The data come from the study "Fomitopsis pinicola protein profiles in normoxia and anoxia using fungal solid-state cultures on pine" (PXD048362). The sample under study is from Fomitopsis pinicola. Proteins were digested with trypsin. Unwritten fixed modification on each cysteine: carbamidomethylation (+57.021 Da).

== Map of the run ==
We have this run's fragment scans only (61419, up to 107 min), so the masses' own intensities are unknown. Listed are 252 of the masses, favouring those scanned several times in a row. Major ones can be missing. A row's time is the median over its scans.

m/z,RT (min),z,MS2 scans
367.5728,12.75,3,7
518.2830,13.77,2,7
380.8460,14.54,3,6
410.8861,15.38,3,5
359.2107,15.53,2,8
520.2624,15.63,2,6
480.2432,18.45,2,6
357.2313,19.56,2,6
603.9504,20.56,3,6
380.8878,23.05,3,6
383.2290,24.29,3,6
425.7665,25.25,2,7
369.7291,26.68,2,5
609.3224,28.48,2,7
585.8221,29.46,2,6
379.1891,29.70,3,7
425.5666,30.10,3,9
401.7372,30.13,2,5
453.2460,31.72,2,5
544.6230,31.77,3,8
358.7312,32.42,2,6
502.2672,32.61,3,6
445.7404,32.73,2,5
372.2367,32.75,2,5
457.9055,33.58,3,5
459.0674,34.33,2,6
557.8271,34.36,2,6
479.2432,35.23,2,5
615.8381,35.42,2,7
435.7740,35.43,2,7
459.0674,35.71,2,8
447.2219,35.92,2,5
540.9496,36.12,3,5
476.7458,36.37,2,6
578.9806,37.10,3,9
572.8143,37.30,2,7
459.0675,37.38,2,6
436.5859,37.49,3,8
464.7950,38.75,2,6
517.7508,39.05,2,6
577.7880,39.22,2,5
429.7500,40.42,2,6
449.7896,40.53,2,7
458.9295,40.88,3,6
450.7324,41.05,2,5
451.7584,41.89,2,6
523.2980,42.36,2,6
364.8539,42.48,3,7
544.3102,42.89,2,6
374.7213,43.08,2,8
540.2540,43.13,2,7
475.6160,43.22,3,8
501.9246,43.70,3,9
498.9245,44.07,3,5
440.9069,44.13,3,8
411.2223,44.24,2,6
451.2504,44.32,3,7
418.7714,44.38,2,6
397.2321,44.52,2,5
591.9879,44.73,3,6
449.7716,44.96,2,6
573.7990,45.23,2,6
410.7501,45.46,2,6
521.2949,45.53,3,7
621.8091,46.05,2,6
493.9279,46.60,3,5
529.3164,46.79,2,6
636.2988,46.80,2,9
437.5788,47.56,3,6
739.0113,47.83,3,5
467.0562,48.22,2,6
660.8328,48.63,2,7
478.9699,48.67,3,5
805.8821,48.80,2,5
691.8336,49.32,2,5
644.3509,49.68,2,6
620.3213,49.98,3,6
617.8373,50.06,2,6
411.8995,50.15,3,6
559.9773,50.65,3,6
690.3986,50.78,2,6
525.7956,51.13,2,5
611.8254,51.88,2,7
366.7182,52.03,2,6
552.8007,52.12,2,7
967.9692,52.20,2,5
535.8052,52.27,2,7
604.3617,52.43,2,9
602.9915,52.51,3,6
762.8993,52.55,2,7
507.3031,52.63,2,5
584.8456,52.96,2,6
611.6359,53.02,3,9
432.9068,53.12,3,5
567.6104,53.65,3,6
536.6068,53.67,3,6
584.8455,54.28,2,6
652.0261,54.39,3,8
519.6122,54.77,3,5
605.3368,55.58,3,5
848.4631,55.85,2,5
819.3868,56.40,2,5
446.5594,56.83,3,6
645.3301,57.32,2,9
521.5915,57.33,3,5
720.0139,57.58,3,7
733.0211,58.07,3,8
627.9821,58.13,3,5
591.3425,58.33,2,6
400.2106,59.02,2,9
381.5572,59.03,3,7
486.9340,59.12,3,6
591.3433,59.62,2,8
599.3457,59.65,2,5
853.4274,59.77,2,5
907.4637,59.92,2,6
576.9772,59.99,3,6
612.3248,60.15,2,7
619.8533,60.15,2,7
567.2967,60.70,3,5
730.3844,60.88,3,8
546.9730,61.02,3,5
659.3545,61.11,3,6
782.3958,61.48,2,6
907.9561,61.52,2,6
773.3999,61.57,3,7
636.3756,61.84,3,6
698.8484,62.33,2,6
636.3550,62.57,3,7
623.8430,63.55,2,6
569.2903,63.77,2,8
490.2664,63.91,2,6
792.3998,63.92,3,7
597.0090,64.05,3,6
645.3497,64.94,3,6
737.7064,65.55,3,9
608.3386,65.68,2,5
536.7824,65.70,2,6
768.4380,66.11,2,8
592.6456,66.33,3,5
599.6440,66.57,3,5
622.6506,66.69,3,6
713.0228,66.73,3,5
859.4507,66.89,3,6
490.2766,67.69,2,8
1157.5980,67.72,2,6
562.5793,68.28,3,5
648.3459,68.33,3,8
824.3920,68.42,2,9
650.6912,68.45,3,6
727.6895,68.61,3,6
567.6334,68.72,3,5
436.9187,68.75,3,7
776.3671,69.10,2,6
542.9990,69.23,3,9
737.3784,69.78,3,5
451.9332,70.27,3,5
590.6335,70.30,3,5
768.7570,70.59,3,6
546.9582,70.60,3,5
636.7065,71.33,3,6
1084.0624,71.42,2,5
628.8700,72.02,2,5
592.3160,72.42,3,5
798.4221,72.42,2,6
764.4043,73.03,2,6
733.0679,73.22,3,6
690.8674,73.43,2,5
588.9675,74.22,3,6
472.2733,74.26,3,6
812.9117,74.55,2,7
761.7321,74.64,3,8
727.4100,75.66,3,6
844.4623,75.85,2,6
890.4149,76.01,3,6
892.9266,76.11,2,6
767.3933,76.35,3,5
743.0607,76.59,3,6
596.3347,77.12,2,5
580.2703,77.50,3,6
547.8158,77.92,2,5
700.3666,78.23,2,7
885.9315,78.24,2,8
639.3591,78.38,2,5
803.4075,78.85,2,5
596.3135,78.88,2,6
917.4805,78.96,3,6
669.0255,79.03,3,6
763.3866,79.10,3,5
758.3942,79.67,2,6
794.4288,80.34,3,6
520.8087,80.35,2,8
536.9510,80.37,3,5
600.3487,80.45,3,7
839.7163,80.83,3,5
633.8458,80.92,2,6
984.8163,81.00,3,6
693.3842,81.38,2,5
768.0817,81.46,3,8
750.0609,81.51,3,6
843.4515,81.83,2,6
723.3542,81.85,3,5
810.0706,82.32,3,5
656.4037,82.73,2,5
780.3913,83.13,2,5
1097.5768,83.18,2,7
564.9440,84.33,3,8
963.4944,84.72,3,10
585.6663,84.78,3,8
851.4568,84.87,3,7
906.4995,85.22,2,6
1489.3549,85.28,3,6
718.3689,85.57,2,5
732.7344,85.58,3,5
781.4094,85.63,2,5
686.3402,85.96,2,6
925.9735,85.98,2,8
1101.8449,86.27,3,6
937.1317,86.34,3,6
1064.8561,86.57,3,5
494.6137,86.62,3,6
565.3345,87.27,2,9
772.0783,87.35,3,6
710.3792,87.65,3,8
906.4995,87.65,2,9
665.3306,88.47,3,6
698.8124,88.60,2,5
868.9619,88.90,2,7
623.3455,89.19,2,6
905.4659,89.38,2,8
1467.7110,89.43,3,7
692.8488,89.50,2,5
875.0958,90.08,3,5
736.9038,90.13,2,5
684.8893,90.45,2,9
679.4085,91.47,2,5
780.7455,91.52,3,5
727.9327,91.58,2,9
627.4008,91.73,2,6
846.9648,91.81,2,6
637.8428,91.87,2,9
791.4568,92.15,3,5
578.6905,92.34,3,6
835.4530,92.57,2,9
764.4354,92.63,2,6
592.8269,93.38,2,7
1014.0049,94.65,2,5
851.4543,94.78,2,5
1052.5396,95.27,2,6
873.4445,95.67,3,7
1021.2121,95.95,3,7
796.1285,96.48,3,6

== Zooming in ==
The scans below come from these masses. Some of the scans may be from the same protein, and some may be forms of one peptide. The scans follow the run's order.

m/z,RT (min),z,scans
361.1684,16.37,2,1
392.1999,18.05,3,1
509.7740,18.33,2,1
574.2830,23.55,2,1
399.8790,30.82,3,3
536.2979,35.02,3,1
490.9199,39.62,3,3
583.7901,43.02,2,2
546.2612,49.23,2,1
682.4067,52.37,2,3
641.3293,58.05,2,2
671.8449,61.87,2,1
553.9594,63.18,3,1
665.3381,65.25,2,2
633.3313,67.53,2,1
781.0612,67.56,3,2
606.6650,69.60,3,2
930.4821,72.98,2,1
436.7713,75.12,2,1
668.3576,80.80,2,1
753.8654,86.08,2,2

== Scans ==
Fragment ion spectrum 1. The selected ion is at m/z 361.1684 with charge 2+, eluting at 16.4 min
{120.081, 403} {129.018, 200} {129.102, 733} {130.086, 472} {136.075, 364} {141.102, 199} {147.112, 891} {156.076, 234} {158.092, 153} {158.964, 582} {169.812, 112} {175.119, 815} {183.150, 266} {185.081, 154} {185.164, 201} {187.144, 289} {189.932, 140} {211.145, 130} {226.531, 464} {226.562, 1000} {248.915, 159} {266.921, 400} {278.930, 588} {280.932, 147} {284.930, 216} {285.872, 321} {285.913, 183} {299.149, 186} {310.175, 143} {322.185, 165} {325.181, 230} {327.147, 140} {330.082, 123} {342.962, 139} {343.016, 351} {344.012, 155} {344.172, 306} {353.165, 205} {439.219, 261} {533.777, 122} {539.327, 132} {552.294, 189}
Matches: not identified

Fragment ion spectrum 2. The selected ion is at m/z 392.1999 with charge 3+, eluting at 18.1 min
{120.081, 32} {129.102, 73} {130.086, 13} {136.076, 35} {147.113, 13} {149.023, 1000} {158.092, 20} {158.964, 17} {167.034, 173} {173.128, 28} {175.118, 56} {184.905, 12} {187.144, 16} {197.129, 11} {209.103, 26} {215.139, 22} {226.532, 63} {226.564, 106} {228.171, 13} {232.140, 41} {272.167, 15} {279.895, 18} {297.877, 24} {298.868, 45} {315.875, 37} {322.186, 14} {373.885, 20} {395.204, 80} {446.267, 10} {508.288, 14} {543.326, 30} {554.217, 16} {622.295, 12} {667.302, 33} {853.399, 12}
Matches:
- IAHSEEIYGR | 90%
Marked peaks:
{120.081, 32}[?] {129.102, 73}[?] {130.086, 13}[?] {136.076, 35}[Imm-Y] {147.113, 13}[?] {149.023, 1000}[?] {158.092, 20}[y1-NH3] {158.964, 17}[?] {167.034, 173}[?] {173.128, 28}[?] {175.118, 56}[y1] {184.905, 12}[?] {187.144, 16}[?] {197.129, 11}[?] {209.103, 26}[?] {215.139, 22}[?] {226.532, 63}[?] {226.564, 106}[?] {228.171, 13}[?] {232.140, 41}[y2] {272.167, 15}[?] {279.895, 18}[?] {297.877, 24}[?] {298.868, 45}[?] {315.875, 37}[?] {322.186, 14}[b3] {373.885, 20}[?] {395.204, 80}[y3] {446.267, 10}[?] {508.288, 14}[y4] {543.326, 30}[?] {554.217, 16}[?] {622.295, 12}[?] {667.302, 33}[b6] {853.399, 12}[y7]

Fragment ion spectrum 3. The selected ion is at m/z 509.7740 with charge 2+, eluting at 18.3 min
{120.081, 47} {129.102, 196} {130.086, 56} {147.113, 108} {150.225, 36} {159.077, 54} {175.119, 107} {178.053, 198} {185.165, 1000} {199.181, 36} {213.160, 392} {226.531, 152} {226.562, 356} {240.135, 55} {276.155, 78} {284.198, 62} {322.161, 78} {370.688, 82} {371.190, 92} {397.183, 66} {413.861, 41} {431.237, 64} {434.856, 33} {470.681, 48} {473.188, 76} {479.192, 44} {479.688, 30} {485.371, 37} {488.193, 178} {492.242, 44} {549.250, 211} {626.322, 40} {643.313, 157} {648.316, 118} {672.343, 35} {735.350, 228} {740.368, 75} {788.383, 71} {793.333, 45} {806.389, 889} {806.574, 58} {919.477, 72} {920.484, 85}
Matches:
- VIASVGSEEK | 99%
Marked peaks:
{120.081, 47}[?] {129.102, 196}[y1-H2O] {130.086, 56}[y1-NH3] {147.113, 108}[y1] {150.225, 36}[?] {159.077, 54}[int(AS)] {175.119, 107}[?] {178.053, 198}[?] {185.165, 1000}[a2] {199.181, 36}[?] {213.160, 392}[b2] {226.531, 152}[?] {226.562, 356}[?] {240.135, 55}[?] {276.155, 78}[y2] {284.198, 62}[b3] {322.161, 78}[?] {370.688, 82}[?] {371.190, 92}[?] {397.183, 66}[?] {413.861, 41}[?] {431.237, 64}[?] {434.856, 33}[?] {470.681, 48}[?] {473.188, 76}[?] {479.192, 44}[?] {479.688, 30}[?] {485.371, 37}[?] {488.193, 178}[?] {492.242, 44}[?] {549.250, 211}[y5] {626.322, 40}[?] {643.313, 157}[?] {648.316, 118}[y6] {672.343, 35}[?] {735.350, 228}[y7] {740.368, 75}[?] {788.383, 71}[y8-H2O] {793.333, 45}[?] {806.389, 889}[y8] {806.574, 58}[?] {919.477, 72}[y9] {920.484, 85}[?]

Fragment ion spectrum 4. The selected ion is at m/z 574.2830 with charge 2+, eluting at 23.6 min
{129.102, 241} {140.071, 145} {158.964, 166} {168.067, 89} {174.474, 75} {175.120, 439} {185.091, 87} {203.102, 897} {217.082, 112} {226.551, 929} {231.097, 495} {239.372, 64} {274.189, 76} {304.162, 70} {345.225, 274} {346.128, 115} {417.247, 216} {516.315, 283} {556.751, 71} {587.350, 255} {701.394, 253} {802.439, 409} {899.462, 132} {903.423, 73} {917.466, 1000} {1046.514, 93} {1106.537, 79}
Matches:
- TEDTNAVLER | 99%
Marked peaks:
{129.102, 241}[?] {140.071, 145}[?] {158.964, 166}[?] {168.067, 89}[?] {174.474, 75}[?] {175.120, 439}[y1] {185.091, 87}[?] {203.102, 897}[a2] {217.082, 112}[int(DT)] {226.551, 929}[?] {231.097, 495}[b2] {239.372, 64}[?] {274.189, 76}[?] {304.162, 70}[y2] {345.225, 274}[?] {346.128, 115}[b3] {417.247, 216}[y3] {516.315, 283}[y4] {556.751, 71}[?] {587.350, 255}[y5] {701.394, 253}[y6] {802.439, 409}[y7] {899.462, 132}[y8-H2O] {903.423, 73}[?] {917.466, 1000}[y8] {1046.514, 93}[y9] {1106.537, 79}[?]

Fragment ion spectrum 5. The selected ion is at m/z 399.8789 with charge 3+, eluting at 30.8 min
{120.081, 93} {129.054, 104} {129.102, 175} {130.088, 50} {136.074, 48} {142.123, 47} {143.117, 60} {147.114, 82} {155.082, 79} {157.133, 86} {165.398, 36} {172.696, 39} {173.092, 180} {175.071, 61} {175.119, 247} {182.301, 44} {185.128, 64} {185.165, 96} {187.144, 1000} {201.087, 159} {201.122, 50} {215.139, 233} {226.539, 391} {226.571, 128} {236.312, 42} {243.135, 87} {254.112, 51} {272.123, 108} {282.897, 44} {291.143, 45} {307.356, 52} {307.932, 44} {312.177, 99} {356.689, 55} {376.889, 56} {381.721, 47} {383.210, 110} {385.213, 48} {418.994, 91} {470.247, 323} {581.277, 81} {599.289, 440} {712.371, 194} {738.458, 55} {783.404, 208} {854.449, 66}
Matches:
- TLEAALESAHR | 99%
Marked peaks:
{120.081, 93}[?] {129.054, 104}[?] {129.102, 175}[?] {130.088, 50}[?] {136.074, 48}[?] {142.123, 47}[?] {143.117, 60}[?] {147.114, 82}[?] {155.082, 79}[?] {157.133, 86}[int(AL-CO)] {165.398, 36}[?] {172.696, 39}[?] {173.092, 180}[int(EA-CO)] {175.071, 61}[?] {175.119, 247}[y1] {182.301, 44}[?] {185.128, 64}[int(AL)] {185.165, 96}[?] {187.144, 1000}[a2] {201.087, 159}[int(EA)] {201.122, 50}[?] {215.139, 233}[b2] {226.539, 391}[?] {226.571, 128}[?] {236.312, 42}[?] {243.135, 87}[int(LE)] {254.112, 51}[int(EAA-H2O)] {272.123, 108}[int(EAA)] {282.897, 44}[?] {291.143, 45}[y5-H2O++] {307.356, 52}[?] {307.932, 44}[?] {312.177, 99}[y2] {356.689, 55}[y6++] {376.889, 56}[?] {381.721, 47}[?] {383.210, 110}[y3] {385.213, 48}[?] {418.994, 91}[?] {470.247, 323}[y4] {581.277, 81}[y5-H2O] {599.289, 440}[y5] {712.371, 194}[y6] {738.458, 55}[?] {783.404, 208}[y7] {854.449, 66}[y8]

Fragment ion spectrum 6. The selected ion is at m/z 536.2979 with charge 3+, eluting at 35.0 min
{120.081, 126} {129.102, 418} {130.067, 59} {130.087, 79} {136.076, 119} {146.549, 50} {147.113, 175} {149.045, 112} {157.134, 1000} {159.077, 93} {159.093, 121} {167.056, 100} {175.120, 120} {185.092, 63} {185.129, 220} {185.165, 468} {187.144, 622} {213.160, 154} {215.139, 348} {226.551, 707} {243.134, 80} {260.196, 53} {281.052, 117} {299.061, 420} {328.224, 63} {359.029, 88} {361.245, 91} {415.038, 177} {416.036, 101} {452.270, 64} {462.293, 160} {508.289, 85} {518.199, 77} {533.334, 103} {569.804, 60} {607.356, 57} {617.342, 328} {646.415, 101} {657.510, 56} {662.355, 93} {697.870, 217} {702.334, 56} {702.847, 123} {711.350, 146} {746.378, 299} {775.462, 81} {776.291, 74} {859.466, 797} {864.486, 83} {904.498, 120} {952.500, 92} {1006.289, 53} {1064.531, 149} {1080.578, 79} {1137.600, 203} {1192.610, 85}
Compared with scan 3, the neutral mass is about 588.34 Da heavier. Recurring here: that scan's b2. Moved by the same mass: that scan's y2 to 864.486 (y7 here), y5 to 1137.600 (y10 here).
Matches:
- VIASVGSEEKVAYVR | 99%
Marked peaks:
{120.081, 126}[?] {129.102, 418}[?] {130.067, 59}[?] {130.087, 79}[?] {136.076, 119}[Imm-Y] {146.549, 50}[?] {147.113, 175}[?] {149.045, 112}[?] {157.134, 1000}[?] {159.077, 93}[?] {159.093, 121}[?] {167.056, 100}[?] {175.120, 120}[y1] {185.092, 63}[?] {185.129, 220}[?] {185.165, 468}[a2] {187.144, 622}[?] {213.160, 154}[b2] {215.139, 348}[?] {226.551, 707}[?] {243.134, 80}[?] {260.196, 53}[?] {281.052, 117}[?] {299.061, 420}[?] {328.224, 63}[?] {359.029, 88}[?] {361.245, 91}[?] {415.038, 177}[?] {416.036, 101}[?] {452.270, 64}[?] {462.293, 160}[?] {508.289, 85}[y4] {518.199, 77}[?] {533.334, 103}[?] {569.804, 60}[?] {607.356, 57}[y5] {617.342, 328}[?] {646.415, 101}[?] {657.510, 56}[?] {662.355, 93}[y12++] {697.870, 217}[y13++] {702.334, 56}[?] {702.847, 123}[?] {711.350, 146}[?] {746.378, 299}[?] {775.462, 81}[?] {776.291, 74}[?] {859.466, 797}[?] {864.486, 83}[y7] {904.498, 120}[?] {952.500, 92}[?] {1006.289, 53}[?] {1064.531, 149}[?] {1080.578, 79}[y9] {1137.600, 203}[y10] {1192.610, 85}[?]
Probable second peptide in the scan: AINDKCEELATTLK, 3+, precursor 535.94. Ions: 147.113 -> y1 | 185.129 -> b2 | 260.196 -> y2 | 361.245 -> y3 | 462.293 -> y4 | 533.334 -> y5 | 646.415 -> y6 | 775.462 -> y7 | 904.498 -> y8 | 1064.531 -> y9

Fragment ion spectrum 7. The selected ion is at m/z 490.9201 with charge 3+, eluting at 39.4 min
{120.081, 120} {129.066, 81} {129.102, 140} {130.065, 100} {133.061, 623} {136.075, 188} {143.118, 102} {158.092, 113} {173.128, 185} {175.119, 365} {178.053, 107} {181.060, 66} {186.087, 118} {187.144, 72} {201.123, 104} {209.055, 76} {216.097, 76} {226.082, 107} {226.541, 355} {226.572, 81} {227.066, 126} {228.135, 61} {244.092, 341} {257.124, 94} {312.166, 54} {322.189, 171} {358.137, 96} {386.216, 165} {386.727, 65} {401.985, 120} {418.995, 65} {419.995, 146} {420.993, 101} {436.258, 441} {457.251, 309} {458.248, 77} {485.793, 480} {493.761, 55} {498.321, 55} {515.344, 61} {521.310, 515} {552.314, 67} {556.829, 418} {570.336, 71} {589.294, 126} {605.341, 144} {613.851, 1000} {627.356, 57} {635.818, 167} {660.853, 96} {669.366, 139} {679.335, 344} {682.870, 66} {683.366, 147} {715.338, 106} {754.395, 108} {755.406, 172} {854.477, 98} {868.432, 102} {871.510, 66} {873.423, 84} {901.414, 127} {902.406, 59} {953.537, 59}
Matches:
- LSQDRDWLAGPGR | 99%
Marked peaks:
{120.081, 120}[?] {129.066, 81}[?] {129.102, 140}[?] {130.065, 100}[?] {133.061, 623}[?] {136.075, 188}[?] {143.118, 102}[?] {158.092, 113}[y1-NH3] {173.128, 185}[a2] {175.119, 365}[y1] {178.053, 107}[?] {181.060, 66}[?] {186.087, 118}[?] {187.144, 72}[?] {201.123, 104}[b2] {209.055, 76}[?] {216.097, 76}[?] {226.082, 107}[?] {226.541, 355}[?] {226.572, 81}[?] {227.066, 126}[?] {228.135, 61}[?] {244.092, 341}[?] {257.124, 94}[?] {312.166, 54}[y3-NH3] {322.189, 171}[?] {358.137, 96}[?] {386.216, 165}[y4] {386.727, 65}[?] {401.985, 120}[?] {418.995, 65}[?] {419.995, 146}[?] {420.993, 101}[?] {436.258, 441}[?] {457.251, 309}[y5] {458.248, 77}[?] {485.793, 480}[?] {493.761, 55}[?] {498.321, 55}[?] {515.344, 61}[?] {521.310, 515}[?] {552.314, 67}[?] {556.829, 418}[?] {570.336, 71}[y6] {589.294, 126}[?] {605.341, 144}[?] {613.851, 1000}[?] {627.356, 57}[?] {635.818, 167}[y11++] {660.853, 96}[?] {669.366, 139}[?] {679.335, 344}[y12++] {682.870, 66}[?] {683.366, 147}[?] {715.338, 106}[b6] {754.395, 108}[?] {755.406, 172}[?] {854.477, 98}[?] {868.432, 102}[?] {871.510, 66}[?] {873.423, 84}[a7] {901.414, 127}[b7] {902.406, 59}[?] {953.537, 59}[?]

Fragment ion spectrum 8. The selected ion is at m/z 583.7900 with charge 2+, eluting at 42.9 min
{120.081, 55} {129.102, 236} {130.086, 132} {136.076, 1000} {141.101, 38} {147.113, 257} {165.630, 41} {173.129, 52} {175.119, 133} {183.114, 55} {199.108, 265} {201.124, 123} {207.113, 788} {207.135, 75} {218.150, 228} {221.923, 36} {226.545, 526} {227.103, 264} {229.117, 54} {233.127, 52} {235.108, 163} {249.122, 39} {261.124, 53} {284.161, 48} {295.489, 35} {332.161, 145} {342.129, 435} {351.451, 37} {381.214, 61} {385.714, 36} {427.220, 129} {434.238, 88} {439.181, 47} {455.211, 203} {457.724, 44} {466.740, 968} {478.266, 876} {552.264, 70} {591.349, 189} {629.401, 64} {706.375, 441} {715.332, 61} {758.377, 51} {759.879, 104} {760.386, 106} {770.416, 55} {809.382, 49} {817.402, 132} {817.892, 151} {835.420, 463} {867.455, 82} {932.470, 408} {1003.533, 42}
Matches:
- YAPEDIPYAK | 65%
- YAPEDLPYAK | 30%
I/L variants: identical fragment masses.
Marked peaks for the leading candidate:
{120.081, 55}[?] {129.102, 236}[y1-H2O] {130.086, 132}[y1-NH3] {136.076, 1000}[Imm-Y] {141.101, 38}[?] {147.113, 257}[y1] {165.630, 41}[?] {173.129, 52}[?] {175.119, 133}[?] {183.114, 55}[?] {199.108, 265}[int(PE-CO)] {201.124, 123}[y2-NH3] {207.113, 788}[a2] {207.135, 75}[?] {218.150, 228}[y2] {221.923, 36}[?] {226.545, 526}[?] {227.103, 264}[int(PE)] {229.117, 54}[int(DI)] {233.127, 52}[int(PY-CO)] {235.108, 163}[b2] {249.122, 39}[?] {261.124, 53}[int(PY)] {284.161, 48}[?] {295.489, 35}[?] {332.161, 145}[b3] {342.129, 435}[int(PED)] {351.451, 37}[?] {381.214, 61}[y3] {385.714, 36}[?] {427.220, 129}[?] {434.238, 88}[?] {439.181, 47}[?] {455.211, 203}[int(PEDI)] {457.724, 44}[?] {466.740, 968}[y8++] {478.266, 876}[y4] {552.264, 70}[int(PEDIP)] {591.349, 189}[y5] {629.401, 64}[?] {706.375, 441}[y6] {715.332, 61}[int(PEDIPY)] {758.377, 51}[?] {759.879, 104}[?] {760.386, 106}[?] {770.416, 55}[?] {809.382, 49}[?] {817.402, 132}[y7-H2O] {817.892, 151}[?] {835.420, 463}[y7] {867.455, 82}[?] {932.470, 408}[y8] {1003.533, 42}[?]

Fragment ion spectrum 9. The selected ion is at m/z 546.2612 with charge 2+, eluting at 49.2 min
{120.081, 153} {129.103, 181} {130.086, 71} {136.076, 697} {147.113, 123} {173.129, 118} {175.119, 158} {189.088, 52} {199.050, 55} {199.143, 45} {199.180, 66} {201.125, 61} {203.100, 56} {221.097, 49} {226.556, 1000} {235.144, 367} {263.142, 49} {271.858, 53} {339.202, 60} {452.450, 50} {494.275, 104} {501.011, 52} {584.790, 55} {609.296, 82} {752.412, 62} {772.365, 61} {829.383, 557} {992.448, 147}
Matches:
- VYGYDFTAR | 99%
Marked peaks:
{120.081, 153}[Imm-F] {129.103, 181}[?] {130.086, 71}[?] {136.076, 697}[Imm-Y] {147.113, 123}[?] {173.129, 118}[?] {175.119, 158}[y1] {189.088, 52}[?] {199.050, 55}[?] {199.143, 45}[?] {199.180, 66}[?] {201.125, 61}[?] {203.100, 56}[?] {221.097, 49}[?] {226.556, 1000}[?] {235.144, 367}[a2] {263.142, 49}[b2] {271.858, 53}[?] {339.202, 60}[?] {452.450, 50}[?] {494.275, 104}[y4] {501.011, 52}[?] {584.790, 55}[?] {609.296, 82}[y5] {752.412, 62}[?] {772.365, 61}[y6] {829.383, 557}[y7] {992.448, 147}[y8]

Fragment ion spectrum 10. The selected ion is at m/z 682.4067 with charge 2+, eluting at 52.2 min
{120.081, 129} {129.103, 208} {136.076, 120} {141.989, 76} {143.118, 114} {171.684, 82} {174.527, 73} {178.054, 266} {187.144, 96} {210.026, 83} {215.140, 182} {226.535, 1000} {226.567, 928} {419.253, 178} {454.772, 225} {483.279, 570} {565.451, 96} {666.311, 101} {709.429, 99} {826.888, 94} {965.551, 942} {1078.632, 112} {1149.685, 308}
Matches:
- ITARPAVQAGIAVP | 99%
Marked peaks:
{120.081, 129}[?] {129.103, 208}[?] {136.076, 120}[?] {141.989, 76}[?] {143.118, 114}[?] {171.684, 82}[?] {174.527, 73}[?] {178.054, 266}[?] {187.144, 96}[a2] {210.026, 83}[?] {215.140, 182}[b2] {226.535, 1000}[?] {226.567, 928}[?] {419.253, 178}[b8++] {454.772, 225}[b9++] {483.279, 570}[b10++] {565.451, 96}[?] {666.311, 101}[?] {709.429, 99}[b7] {826.888, 94}[?] {965.551, 942}[b10] {1078.632, 112}[b11] {1149.685, 308}[b12]

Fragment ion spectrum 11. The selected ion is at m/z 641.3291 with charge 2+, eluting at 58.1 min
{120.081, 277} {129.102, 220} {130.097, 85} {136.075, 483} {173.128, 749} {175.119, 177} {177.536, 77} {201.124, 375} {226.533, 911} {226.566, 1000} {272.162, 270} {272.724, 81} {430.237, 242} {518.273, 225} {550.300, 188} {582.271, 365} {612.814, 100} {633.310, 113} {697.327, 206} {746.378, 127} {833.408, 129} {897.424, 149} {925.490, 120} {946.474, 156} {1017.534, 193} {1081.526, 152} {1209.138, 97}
Matches:
- TVALSIDPYM[Oxidation]R | 99%
Marked peaks:
{120.081, 277}[?] {129.102, 220}[?] {130.097, 85}[?] {136.075, 483}[Imm-Y] {173.128, 749}[a2] {175.119, 177}[y1] {177.536, 77}[?] {201.124, 375}[b2] {226.533, 911}[?] {226.566, 1000}[?] {272.162, 270}[b3] {272.724, 81}[?] {430.237, 242}[?] {518.273, 225}[y4-CH4SO] {550.300, 188}[?] {582.271, 365}[y4] {612.814, 100}[?] {633.310, 113}[?] {697.327, 206}[?] {746.378, 127}[?] {833.408, 129}[?] {897.424, 149}[y7] {925.490, 120}[?] {946.474, 156}[?] {1017.534, 193}[y9-CH4SO] {1081.526, 152}[y9] {1209.138, 97}[?]

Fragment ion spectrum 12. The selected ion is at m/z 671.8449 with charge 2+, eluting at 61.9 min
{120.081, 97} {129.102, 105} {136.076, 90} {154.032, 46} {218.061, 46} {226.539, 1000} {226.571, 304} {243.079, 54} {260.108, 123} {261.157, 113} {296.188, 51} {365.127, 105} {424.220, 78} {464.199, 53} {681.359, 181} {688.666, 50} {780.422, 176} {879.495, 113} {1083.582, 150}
Matches:
- VCGFVVGSLYNK | 99%
Marked peaks:
{120.081, 97}[Imm-F] {129.102, 105}[y1-H2O] {136.076, 90}[Imm-Y] {154.032, 46}[?] {218.061, 46}[int(CG)] {226.539, 1000}[?] {226.571, 304}[?] {243.079, 54}[?] {260.108, 123}[b2] {261.157, 113}[y2] {296.188, 51}[?] {365.127, 105}[int(CGF)] {424.220, 78}[y3] {464.199, 53}[b4] {681.359, 181}[y6] {688.666, 50}[?] {780.422, 176}[y7] {879.495, 113}[y8] {1083.582, 150}[y10]

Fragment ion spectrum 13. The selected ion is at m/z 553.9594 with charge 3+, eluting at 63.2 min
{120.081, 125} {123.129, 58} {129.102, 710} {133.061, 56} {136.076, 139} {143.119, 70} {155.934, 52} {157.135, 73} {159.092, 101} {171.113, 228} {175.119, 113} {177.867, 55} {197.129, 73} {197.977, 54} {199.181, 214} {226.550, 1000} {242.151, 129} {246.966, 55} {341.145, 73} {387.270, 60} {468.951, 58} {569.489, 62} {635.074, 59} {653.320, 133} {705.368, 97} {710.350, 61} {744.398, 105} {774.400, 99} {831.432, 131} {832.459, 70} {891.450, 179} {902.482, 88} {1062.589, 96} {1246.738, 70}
Matches:
- IGALGDGGKWICGLSR | 90%
Marked peaks:
{120.081, 125}[?] {123.129, 58}[?] {129.102, 710}[?] {133.061, 56}[?] {136.076, 139}[?] {143.119, 70}[a2] {155.934, 52}[?] {157.135, 73}[?] {159.092, 101}[Imm-W] {171.113, 228}[b2] {175.119, 113}[y1] {177.867, 55}[?] {197.129, 73}[?] {197.977, 54}[?] {199.181, 214}[?] {226.550, 1000}[?] {242.151, 129}[b3] {246.966, 55}[?] {341.145, 73}[?] {387.270, 60}[?] {468.951, 58}[?] {569.489, 62}[?] {635.074, 59}[?] {653.320, 133}[y12++] {705.368, 97}[y6] {710.350, 61}[?] {744.398, 105}[?] {774.400, 99}[?] {831.432, 131}[?] {832.459, 70}[?] {891.450, 179}[y7] {902.482, 88}[?] {1062.589, 96}[?] {1246.738, 70}[?]

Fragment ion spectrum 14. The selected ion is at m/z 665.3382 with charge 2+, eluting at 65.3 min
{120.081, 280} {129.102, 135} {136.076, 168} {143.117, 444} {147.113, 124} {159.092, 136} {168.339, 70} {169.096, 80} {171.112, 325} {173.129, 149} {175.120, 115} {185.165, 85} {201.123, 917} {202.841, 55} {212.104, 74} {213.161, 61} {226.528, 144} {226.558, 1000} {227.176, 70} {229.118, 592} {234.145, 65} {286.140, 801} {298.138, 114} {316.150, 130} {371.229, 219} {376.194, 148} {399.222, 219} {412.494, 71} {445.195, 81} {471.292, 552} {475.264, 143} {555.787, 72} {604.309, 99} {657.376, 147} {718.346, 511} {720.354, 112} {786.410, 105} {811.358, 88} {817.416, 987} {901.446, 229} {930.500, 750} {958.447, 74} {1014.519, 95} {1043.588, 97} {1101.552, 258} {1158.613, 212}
Matches:
- VESLDEWPNLK | 99%
Marked peaks:
{120.081, 280}[?] {129.102, 135}[y1-H2O] {136.076, 168}[?] {143.117, 444}[?] {147.113, 124}[y1] {159.092, 136}[Imm-W] {168.339, 70}[?] {169.096, 80}[?] {171.112, 325}[?] {173.129, 149}[?] {175.120, 115}[?] {185.165, 85}[?] {201.123, 917}[a2] {202.841, 55}[?] {212.104, 74}[?] {213.161, 61}[?] {226.528, 144}[?] {226.558, 1000}[?] {227.176, 70}[?] {229.118, 592}[b2] {234.145, 65}[?] {286.140, 801}[?] {298.138, 114}[b3-H2O] {316.150, 130}[b3] {371.229, 219}[?] {376.194, 148}[?] {399.222, 219}[?] {412.494, 71}[?] {445.195, 81}[int(ESLD)] {471.292, 552}[y4] {475.264, 143}[?] {555.787, 72}[?] {604.309, 99}[?] {657.376, 147}[y5] {718.346, 511}[?] {720.354, 112}[?] {786.410, 105}[y6] {811.358, 88}[?] {817.416, 987}[?] {901.446, 229}[y7] {930.500, 750}[?] {958.447, 74}[?] {1014.519, 95}[y8] {1043.588, 97}[?] {1101.552, 258}[y9] {1158.613, 212}[?]
Probable second peptide in the scan: GIDIIVNEVSNR, 2+, precursor 664.86. Ions: 171.112 -> b2 | 175.120 -> y1 | 286.140 -> b3 | 376.194 -> y3 | 399.222 -> b4 | 475.264 -> y4 | 604.309 -> y5 | 718.346 -> y6 | 817.416 -> y7 | 930.500 -> y8 | 1043.588 -> y9 | 1158.613 -> y10

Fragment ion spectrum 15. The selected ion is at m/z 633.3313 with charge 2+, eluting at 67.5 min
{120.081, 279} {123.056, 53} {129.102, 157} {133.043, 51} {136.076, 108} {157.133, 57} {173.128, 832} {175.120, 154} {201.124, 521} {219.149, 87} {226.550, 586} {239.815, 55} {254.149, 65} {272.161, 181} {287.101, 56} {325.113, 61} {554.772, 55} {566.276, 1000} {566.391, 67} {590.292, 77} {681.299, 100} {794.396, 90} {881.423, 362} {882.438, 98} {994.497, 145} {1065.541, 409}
Against scan 11, this peptide measures about 16.00 Da lighter. Recurring here: that scan's b2, b3 and y1. Moved by the same mass: scan 11's y4 to 566.276, y7 to 881.423, y9 to 1065.541.
Matches:
- TVALSIDPYMR | 99%
Marked peaks:
{120.081, 279}[?] {123.056, 53}[?] {129.102, 157}[?] {133.043, 51}[?] {136.076, 108}[Imm-Y] {157.133, 57}[?] {173.128, 832}[a2] {175.120, 154}[y1] {201.124, 521}[b2] {219.149, 87}[?] {226.550, 586}[?] {239.815, 55}[?] {254.149, 65}[b3-H2O] {272.161, 181}[b3] {287.101, 56}[?] {325.113, 61}[?] {554.772, 55}[?] {566.276, 1000}[y4] {566.391, 67}[?] {590.292, 77}[?] {681.299, 100}[y5] {794.396, 90}[y6] {881.423, 362}[y7] {882.438, 98}[?] {994.497, 145}[y8] {1065.541, 409}[y9]

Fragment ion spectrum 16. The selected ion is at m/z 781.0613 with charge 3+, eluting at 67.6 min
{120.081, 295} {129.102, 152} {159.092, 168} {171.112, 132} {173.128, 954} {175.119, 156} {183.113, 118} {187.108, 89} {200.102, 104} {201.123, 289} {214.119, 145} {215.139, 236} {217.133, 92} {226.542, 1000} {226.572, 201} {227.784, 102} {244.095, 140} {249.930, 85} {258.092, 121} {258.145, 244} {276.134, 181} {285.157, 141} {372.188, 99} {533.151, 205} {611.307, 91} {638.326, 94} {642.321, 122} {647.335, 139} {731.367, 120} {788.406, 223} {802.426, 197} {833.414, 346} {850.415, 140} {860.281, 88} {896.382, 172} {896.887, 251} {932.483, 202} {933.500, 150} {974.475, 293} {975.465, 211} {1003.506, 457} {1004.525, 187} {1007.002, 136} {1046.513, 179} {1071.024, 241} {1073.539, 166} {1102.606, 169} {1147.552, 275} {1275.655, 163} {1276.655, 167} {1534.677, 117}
Matches:
- SLGADVVFNYKTEDTNAVLER | 90%
Marked peaks:
{120.081, 295}[Imm-F] {129.102, 152}[?] {159.092, 168}[?] {171.112, 132}[?] {173.128, 954}[a2] {175.119, 156}[y1] {183.113, 118}[b2-H2O] {187.108, 89}[?] {200.102, 104}[?] {201.123, 289}[b2] {214.119, 145}[?] {215.139, 236}[?] {217.133, 92}[?] {226.542, 1000}[?] {226.572, 201}[?] {227.784, 102}[?] {244.095, 140}[?] {249.930, 85}[?] {258.092, 121}[?] {258.145, 244}[b3] {276.134, 181}[?] {285.157, 141}[?] {372.188, 99}[?] {533.151, 205}[?] {611.307, 91}[?] {638.326, 94}[y11++] {642.321, 122}[?] {647.335, 139}[?] {731.367, 120}[?] {788.406, 223}[?] {802.426, 197}[?] {833.414, 346}[?] {850.415, 140}[y14++] {860.281, 88}[?] {896.382, 172}[?] {896.887, 251}[?] {932.483, 202}[?] {933.500, 150}[?] {974.475, 293}[?] {975.465, 211}[?] {1003.506, 457}[?] {1004.525, 187}[?] {1007.002, 136}[y17++] {1046.513, 179}[y9] {1071.024, 241}[y19++] {1073.539, 166}[?] {1102.606, 169}[?] {1147.552, 275}[y10] {1275.655, 163}[y11] {1276.655, 167}[?] {1534.677, 117}[?]
Probable second peptide in the scan: GINSSVAVWQDVTGK, 2+, precursor 780.90. Ions: 171.112 -> b2 | 285.157 -> b3 | 372.188 -> b4 | 647.335 -> y6 | 833.414 -> y7 | 932.483 -> y8 | 1276.655 -> y12

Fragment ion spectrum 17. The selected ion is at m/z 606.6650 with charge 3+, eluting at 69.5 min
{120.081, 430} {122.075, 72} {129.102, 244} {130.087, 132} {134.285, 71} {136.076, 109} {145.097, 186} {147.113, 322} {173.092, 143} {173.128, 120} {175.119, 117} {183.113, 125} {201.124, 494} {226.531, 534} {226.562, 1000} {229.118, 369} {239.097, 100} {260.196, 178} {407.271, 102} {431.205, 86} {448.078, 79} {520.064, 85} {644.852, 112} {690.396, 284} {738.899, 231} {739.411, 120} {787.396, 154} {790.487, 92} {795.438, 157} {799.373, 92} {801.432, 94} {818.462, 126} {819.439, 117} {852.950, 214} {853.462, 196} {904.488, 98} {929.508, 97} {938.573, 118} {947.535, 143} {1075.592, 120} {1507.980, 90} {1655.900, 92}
Matches:
- IDISTNVQKEPWFIK | 99%
Marked peaks:
{120.081, 430}[Imm-F] {122.075, 72}[?] {129.102, 244}[y1-H2O] {130.087, 132}[y1-NH3] {134.285, 71}[?] {136.076, 109}[?] {145.097, 186}[?] {147.113, 322}[y1] {173.092, 143}[?] {173.128, 120}[?] {175.119, 117}[?] {183.113, 125}[?] {201.124, 494}[a2] {226.531, 534}[?] {226.562, 1000}[?] {229.118, 369}[b2] {239.097, 100}[?] {260.196, 178}[y2] {407.271, 102}[?] {431.205, 86}[int(PWF)] {448.078, 79}[?] {520.064, 85}[?] {644.852, 112}[y10++] {690.396, 284}[y5] {738.899, 231}[y12++] {739.411, 120}[?] {787.396, 154}[?] {790.487, 92}[?] {795.438, 157}[y13++] {799.373, 92}[?] {801.432, 94}[y6-H2O] {818.462, 126}[?] {819.439, 117}[y6] {852.950, 214}[y14++] {853.462, 196}[?] {904.488, 98}[?] {929.508, 97}[?] {938.573, 118}[?] {947.535, 143}[y7] {1075.592, 120}[y8] {1507.980, 90}[?] {1655.900, 92}[?]

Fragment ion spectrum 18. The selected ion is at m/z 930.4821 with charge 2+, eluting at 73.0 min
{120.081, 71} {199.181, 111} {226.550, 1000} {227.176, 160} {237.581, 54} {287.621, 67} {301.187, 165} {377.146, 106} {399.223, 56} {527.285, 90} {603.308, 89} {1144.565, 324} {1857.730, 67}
Matches:
- ILFNDIPAANTYPEPGK | 90%
Marked peaks:
{120.081, 71}[Imm-F] {199.181, 111}[a2] {226.550, 1000}[?] {227.176, 160}[b2] {237.581, 54}[?] {287.621, 67}[?] {301.187, 165}[y3] {377.146, 106}[int(FND)] {399.223, 56}[?] {527.285, 90}[y5] {603.308, 89}[b5] {1144.565, 324}[y11] {1857.730, 67}[?]

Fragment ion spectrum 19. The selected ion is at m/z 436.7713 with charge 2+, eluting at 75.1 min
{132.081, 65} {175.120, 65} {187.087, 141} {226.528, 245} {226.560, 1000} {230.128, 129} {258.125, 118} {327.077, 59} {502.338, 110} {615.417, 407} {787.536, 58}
Matches:
- AWLTLLR | 95%
Marked peaks:
{132.081, 65}[?] {175.120, 65}[y1] {187.087, 141}[?] {226.528, 245}[?] {226.560, 1000}[?] {230.128, 129}[a2] {258.125, 118}[b2] {327.077, 59}[?] {502.338, 110}[y4] {615.417, 407}[y5] {787.536, 58}[?]

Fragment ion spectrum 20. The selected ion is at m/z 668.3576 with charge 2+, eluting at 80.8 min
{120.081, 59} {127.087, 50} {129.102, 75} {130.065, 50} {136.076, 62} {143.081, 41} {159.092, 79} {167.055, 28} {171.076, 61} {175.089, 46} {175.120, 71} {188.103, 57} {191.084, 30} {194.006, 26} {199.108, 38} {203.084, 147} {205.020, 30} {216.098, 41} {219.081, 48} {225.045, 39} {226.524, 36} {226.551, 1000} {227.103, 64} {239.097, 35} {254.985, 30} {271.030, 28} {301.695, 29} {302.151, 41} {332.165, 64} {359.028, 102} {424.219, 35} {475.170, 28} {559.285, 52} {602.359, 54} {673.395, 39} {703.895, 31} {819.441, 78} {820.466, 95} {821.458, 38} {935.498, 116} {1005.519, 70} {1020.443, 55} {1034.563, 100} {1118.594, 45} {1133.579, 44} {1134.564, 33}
Matches:
- AMVVDFAGLASVR | 99%
Marked peaks:
{120.081, 59}[Imm-F] {127.087, 50}[?] {129.102, 75}[?] {130.065, 50}[?] {136.076, 62}[?] {143.081, 41}[?] {159.092, 79}[?] {167.055, 28}[?] {171.076, 61}[?] {175.089, 46}[a2] {175.120, 71}[y1] {188.103, 57}[?] {191.084, 30}[?] {194.006, 26}[?] {199.108, 38}[?] {203.084, 147}[b2] {205.020, 30}[?] {216.098, 41}[?] {219.081, 48}[?] {225.045, 39}[?] {226.524, 36}[?] {226.551, 1000}[?] {227.103, 64}[?] {239.097, 35}[?] {254.985, 30}[?] {271.030, 28}[?] {301.695, 29}[?] {302.151, 41}[b3] {332.165, 64}[?] {359.028, 102}[?] {424.219, 35}[?] {475.170, 28}[?] {559.285, 52}[?] {602.359, 54}[y6] {673.395, 39}[y7] {703.895, 31}[?] {819.441, 78}[?] {820.466, 95}[y8] {821.458, 38}[?] {935.498, 116}[y9] {1005.519, 70}[?] {1020.443, 55}[?] {1034.563, 100}[y10] {1118.594, 45}[?] {1133.579, 44}[?] {1134.564, 33}[?]

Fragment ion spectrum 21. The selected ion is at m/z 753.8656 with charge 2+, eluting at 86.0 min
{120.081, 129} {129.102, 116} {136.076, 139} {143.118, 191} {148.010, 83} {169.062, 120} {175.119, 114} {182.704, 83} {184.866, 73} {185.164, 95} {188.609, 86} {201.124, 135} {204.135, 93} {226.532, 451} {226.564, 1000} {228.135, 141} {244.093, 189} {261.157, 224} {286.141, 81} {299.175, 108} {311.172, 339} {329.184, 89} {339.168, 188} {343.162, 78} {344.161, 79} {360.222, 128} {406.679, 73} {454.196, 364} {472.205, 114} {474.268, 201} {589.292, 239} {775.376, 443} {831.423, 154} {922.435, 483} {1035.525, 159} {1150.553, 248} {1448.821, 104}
Matches:
- EGGIDIFWDNVGGK | 99%
Marked peaks:
{120.081, 129}[Imm-F] {129.102, 116}[y1-H2O] {136.076, 139}[?] {143.118, 191}[?] {148.010, 83}[?] {169.062, 120}[b2-H2O] {175.119, 114}[?] {182.704, 83}[?] {184.866, 73}[?] {185.164, 95}[?] {188.609, 86}[?] {201.124, 135}[?] {204.135, 93}[y2] {226.532, 451}[?] {226.564, 1000}[?] {228.135, 141}[int(GGI)] {244.093, 189}[b3] {261.157, 224}[y3] {286.141, 81}[int(GID)] {299.175, 108}[?] {311.172, 339}[?] {329.184, 89}[?] {339.168, 188}[b4-H2O] {343.162, 78}[int(GGID)] {344.161, 79}[?] {360.222, 128}[y4] {406.679, 73}[?] {454.196, 364}[b5-H2O] {472.205, 114}[b5] {474.268, 201}[y5] {589.292, 239}[y6] {775.376, 443}[y7] {831.423, 154}[?] {922.435, 483}[y8] {1035.525, 159}[y9] {1150.553, 248}[y10] {1448.821, 104}[?]

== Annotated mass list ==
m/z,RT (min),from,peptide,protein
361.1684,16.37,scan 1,unassigned,-
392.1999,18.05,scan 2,IAHSEEIYGR,Methyltransferase domain-containing protein (S8FBW1)
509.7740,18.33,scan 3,VIASVGSEEK,Enoyl reductase (ER) domain-containing protein (S8DLP2)
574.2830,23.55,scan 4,TEDTNAVLER,Enoyl reductase (ER) domain-containing protein (S8DLP2)
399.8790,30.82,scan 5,TLEAALESAHR,Enoyl reductase (ER) domain-containing protein (S8DLP2)
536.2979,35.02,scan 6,VIASVGSEEKVAYVR,Enoyl reductase (ER) domain-containing protein (S8DLP2)
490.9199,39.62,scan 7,LSQDRDWLAGPGR,Glutathione S-transferase C-terminal-like protein (S8FX65)
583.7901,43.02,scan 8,YAPEDIPYAK (I or L uncertain),Glutathione S-transferase C-terminal-like protein (S8FX65)
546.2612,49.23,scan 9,VYGYDFTAR,Methyltransferase domain-containing protein (S8FBW1)
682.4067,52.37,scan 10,ITARPAVQAGIAVP,Glutathione S-transferase C-terminal-like protein (S8FX65)
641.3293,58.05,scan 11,TVALSIDPYM[Oxidation]R,Enoyl reductase (ER) domain-containing protein (S8DLP2)
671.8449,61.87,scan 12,VCGFVVGSLYNK,Enoyl reductase (ER) domain-containing protein (S8DLP2)
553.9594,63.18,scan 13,IGALGDGGKWICGLSR,Methyltransferase domain-containing protein (S8FBW1)
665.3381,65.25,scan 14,VESLDEWPNLK,Glutathione S-transferase C-terminal-like protein (S8FX65)
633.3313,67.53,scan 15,TVALSIDPYMR,Enoyl reductase (ER) domain-containing protein (S8DLP2)
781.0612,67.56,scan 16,SLGADVVFNYKTEDTNAVLER,Enoyl reductase (ER) domain-containing protein (S8DLP2)
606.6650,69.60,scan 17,IDISTNVQKEPWFIK,Glutathione S-transferase C-terminal-like protein (S8FX65)
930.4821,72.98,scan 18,ILFNDIPAANTYPEPGK,Enoyl reductase (ER) domain-containing protein (S8DLP2)
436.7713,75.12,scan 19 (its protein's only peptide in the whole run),AWLTLLR,Beta-mannosidase B (A0A165QI11) (rests on one peptide)
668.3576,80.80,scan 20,AMVVDFAGLASVR,Methyltransferase domain-containing protein (S8FBW1)
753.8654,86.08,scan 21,EGGIDIFWDNVGGK,Enoyl reductase (ER) domain-containing protein (S8DLP2)

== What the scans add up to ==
- Scans 2, 9, 13 and 20: 4 peptides of Methyltransferase domain-containing protein (FOMPIDRAFT_1025528, S8FBW1, Fomitopsis schrenkii). These scans cover residues 56-65, 116-131, 164-172 and 239-251 of its 371 residues.
- Scans 3, 4, 5, 6, 11, 12, 15, 16, 18 and 21: 9 peptides of Enoyl reductase (ER) domain-containing protein (FOMPIDRAFT_1134389, S8DLP2, Fomitopsis schrenkii). These scans cover residues 9-25, 50-60, 191-251 and 284-295 of its 350 residues.
- Scans 7, 8, 10, 14 and 17: 5 peptides of Glutathione S-transferase C-terminal-like protein (FOMPIDRAFT_161269, S8FX65, Fomitopsis schrenkii). These scans cover residues 42-56, 134-143, 161-173, 195-205 and 211-224 of its 224 residues.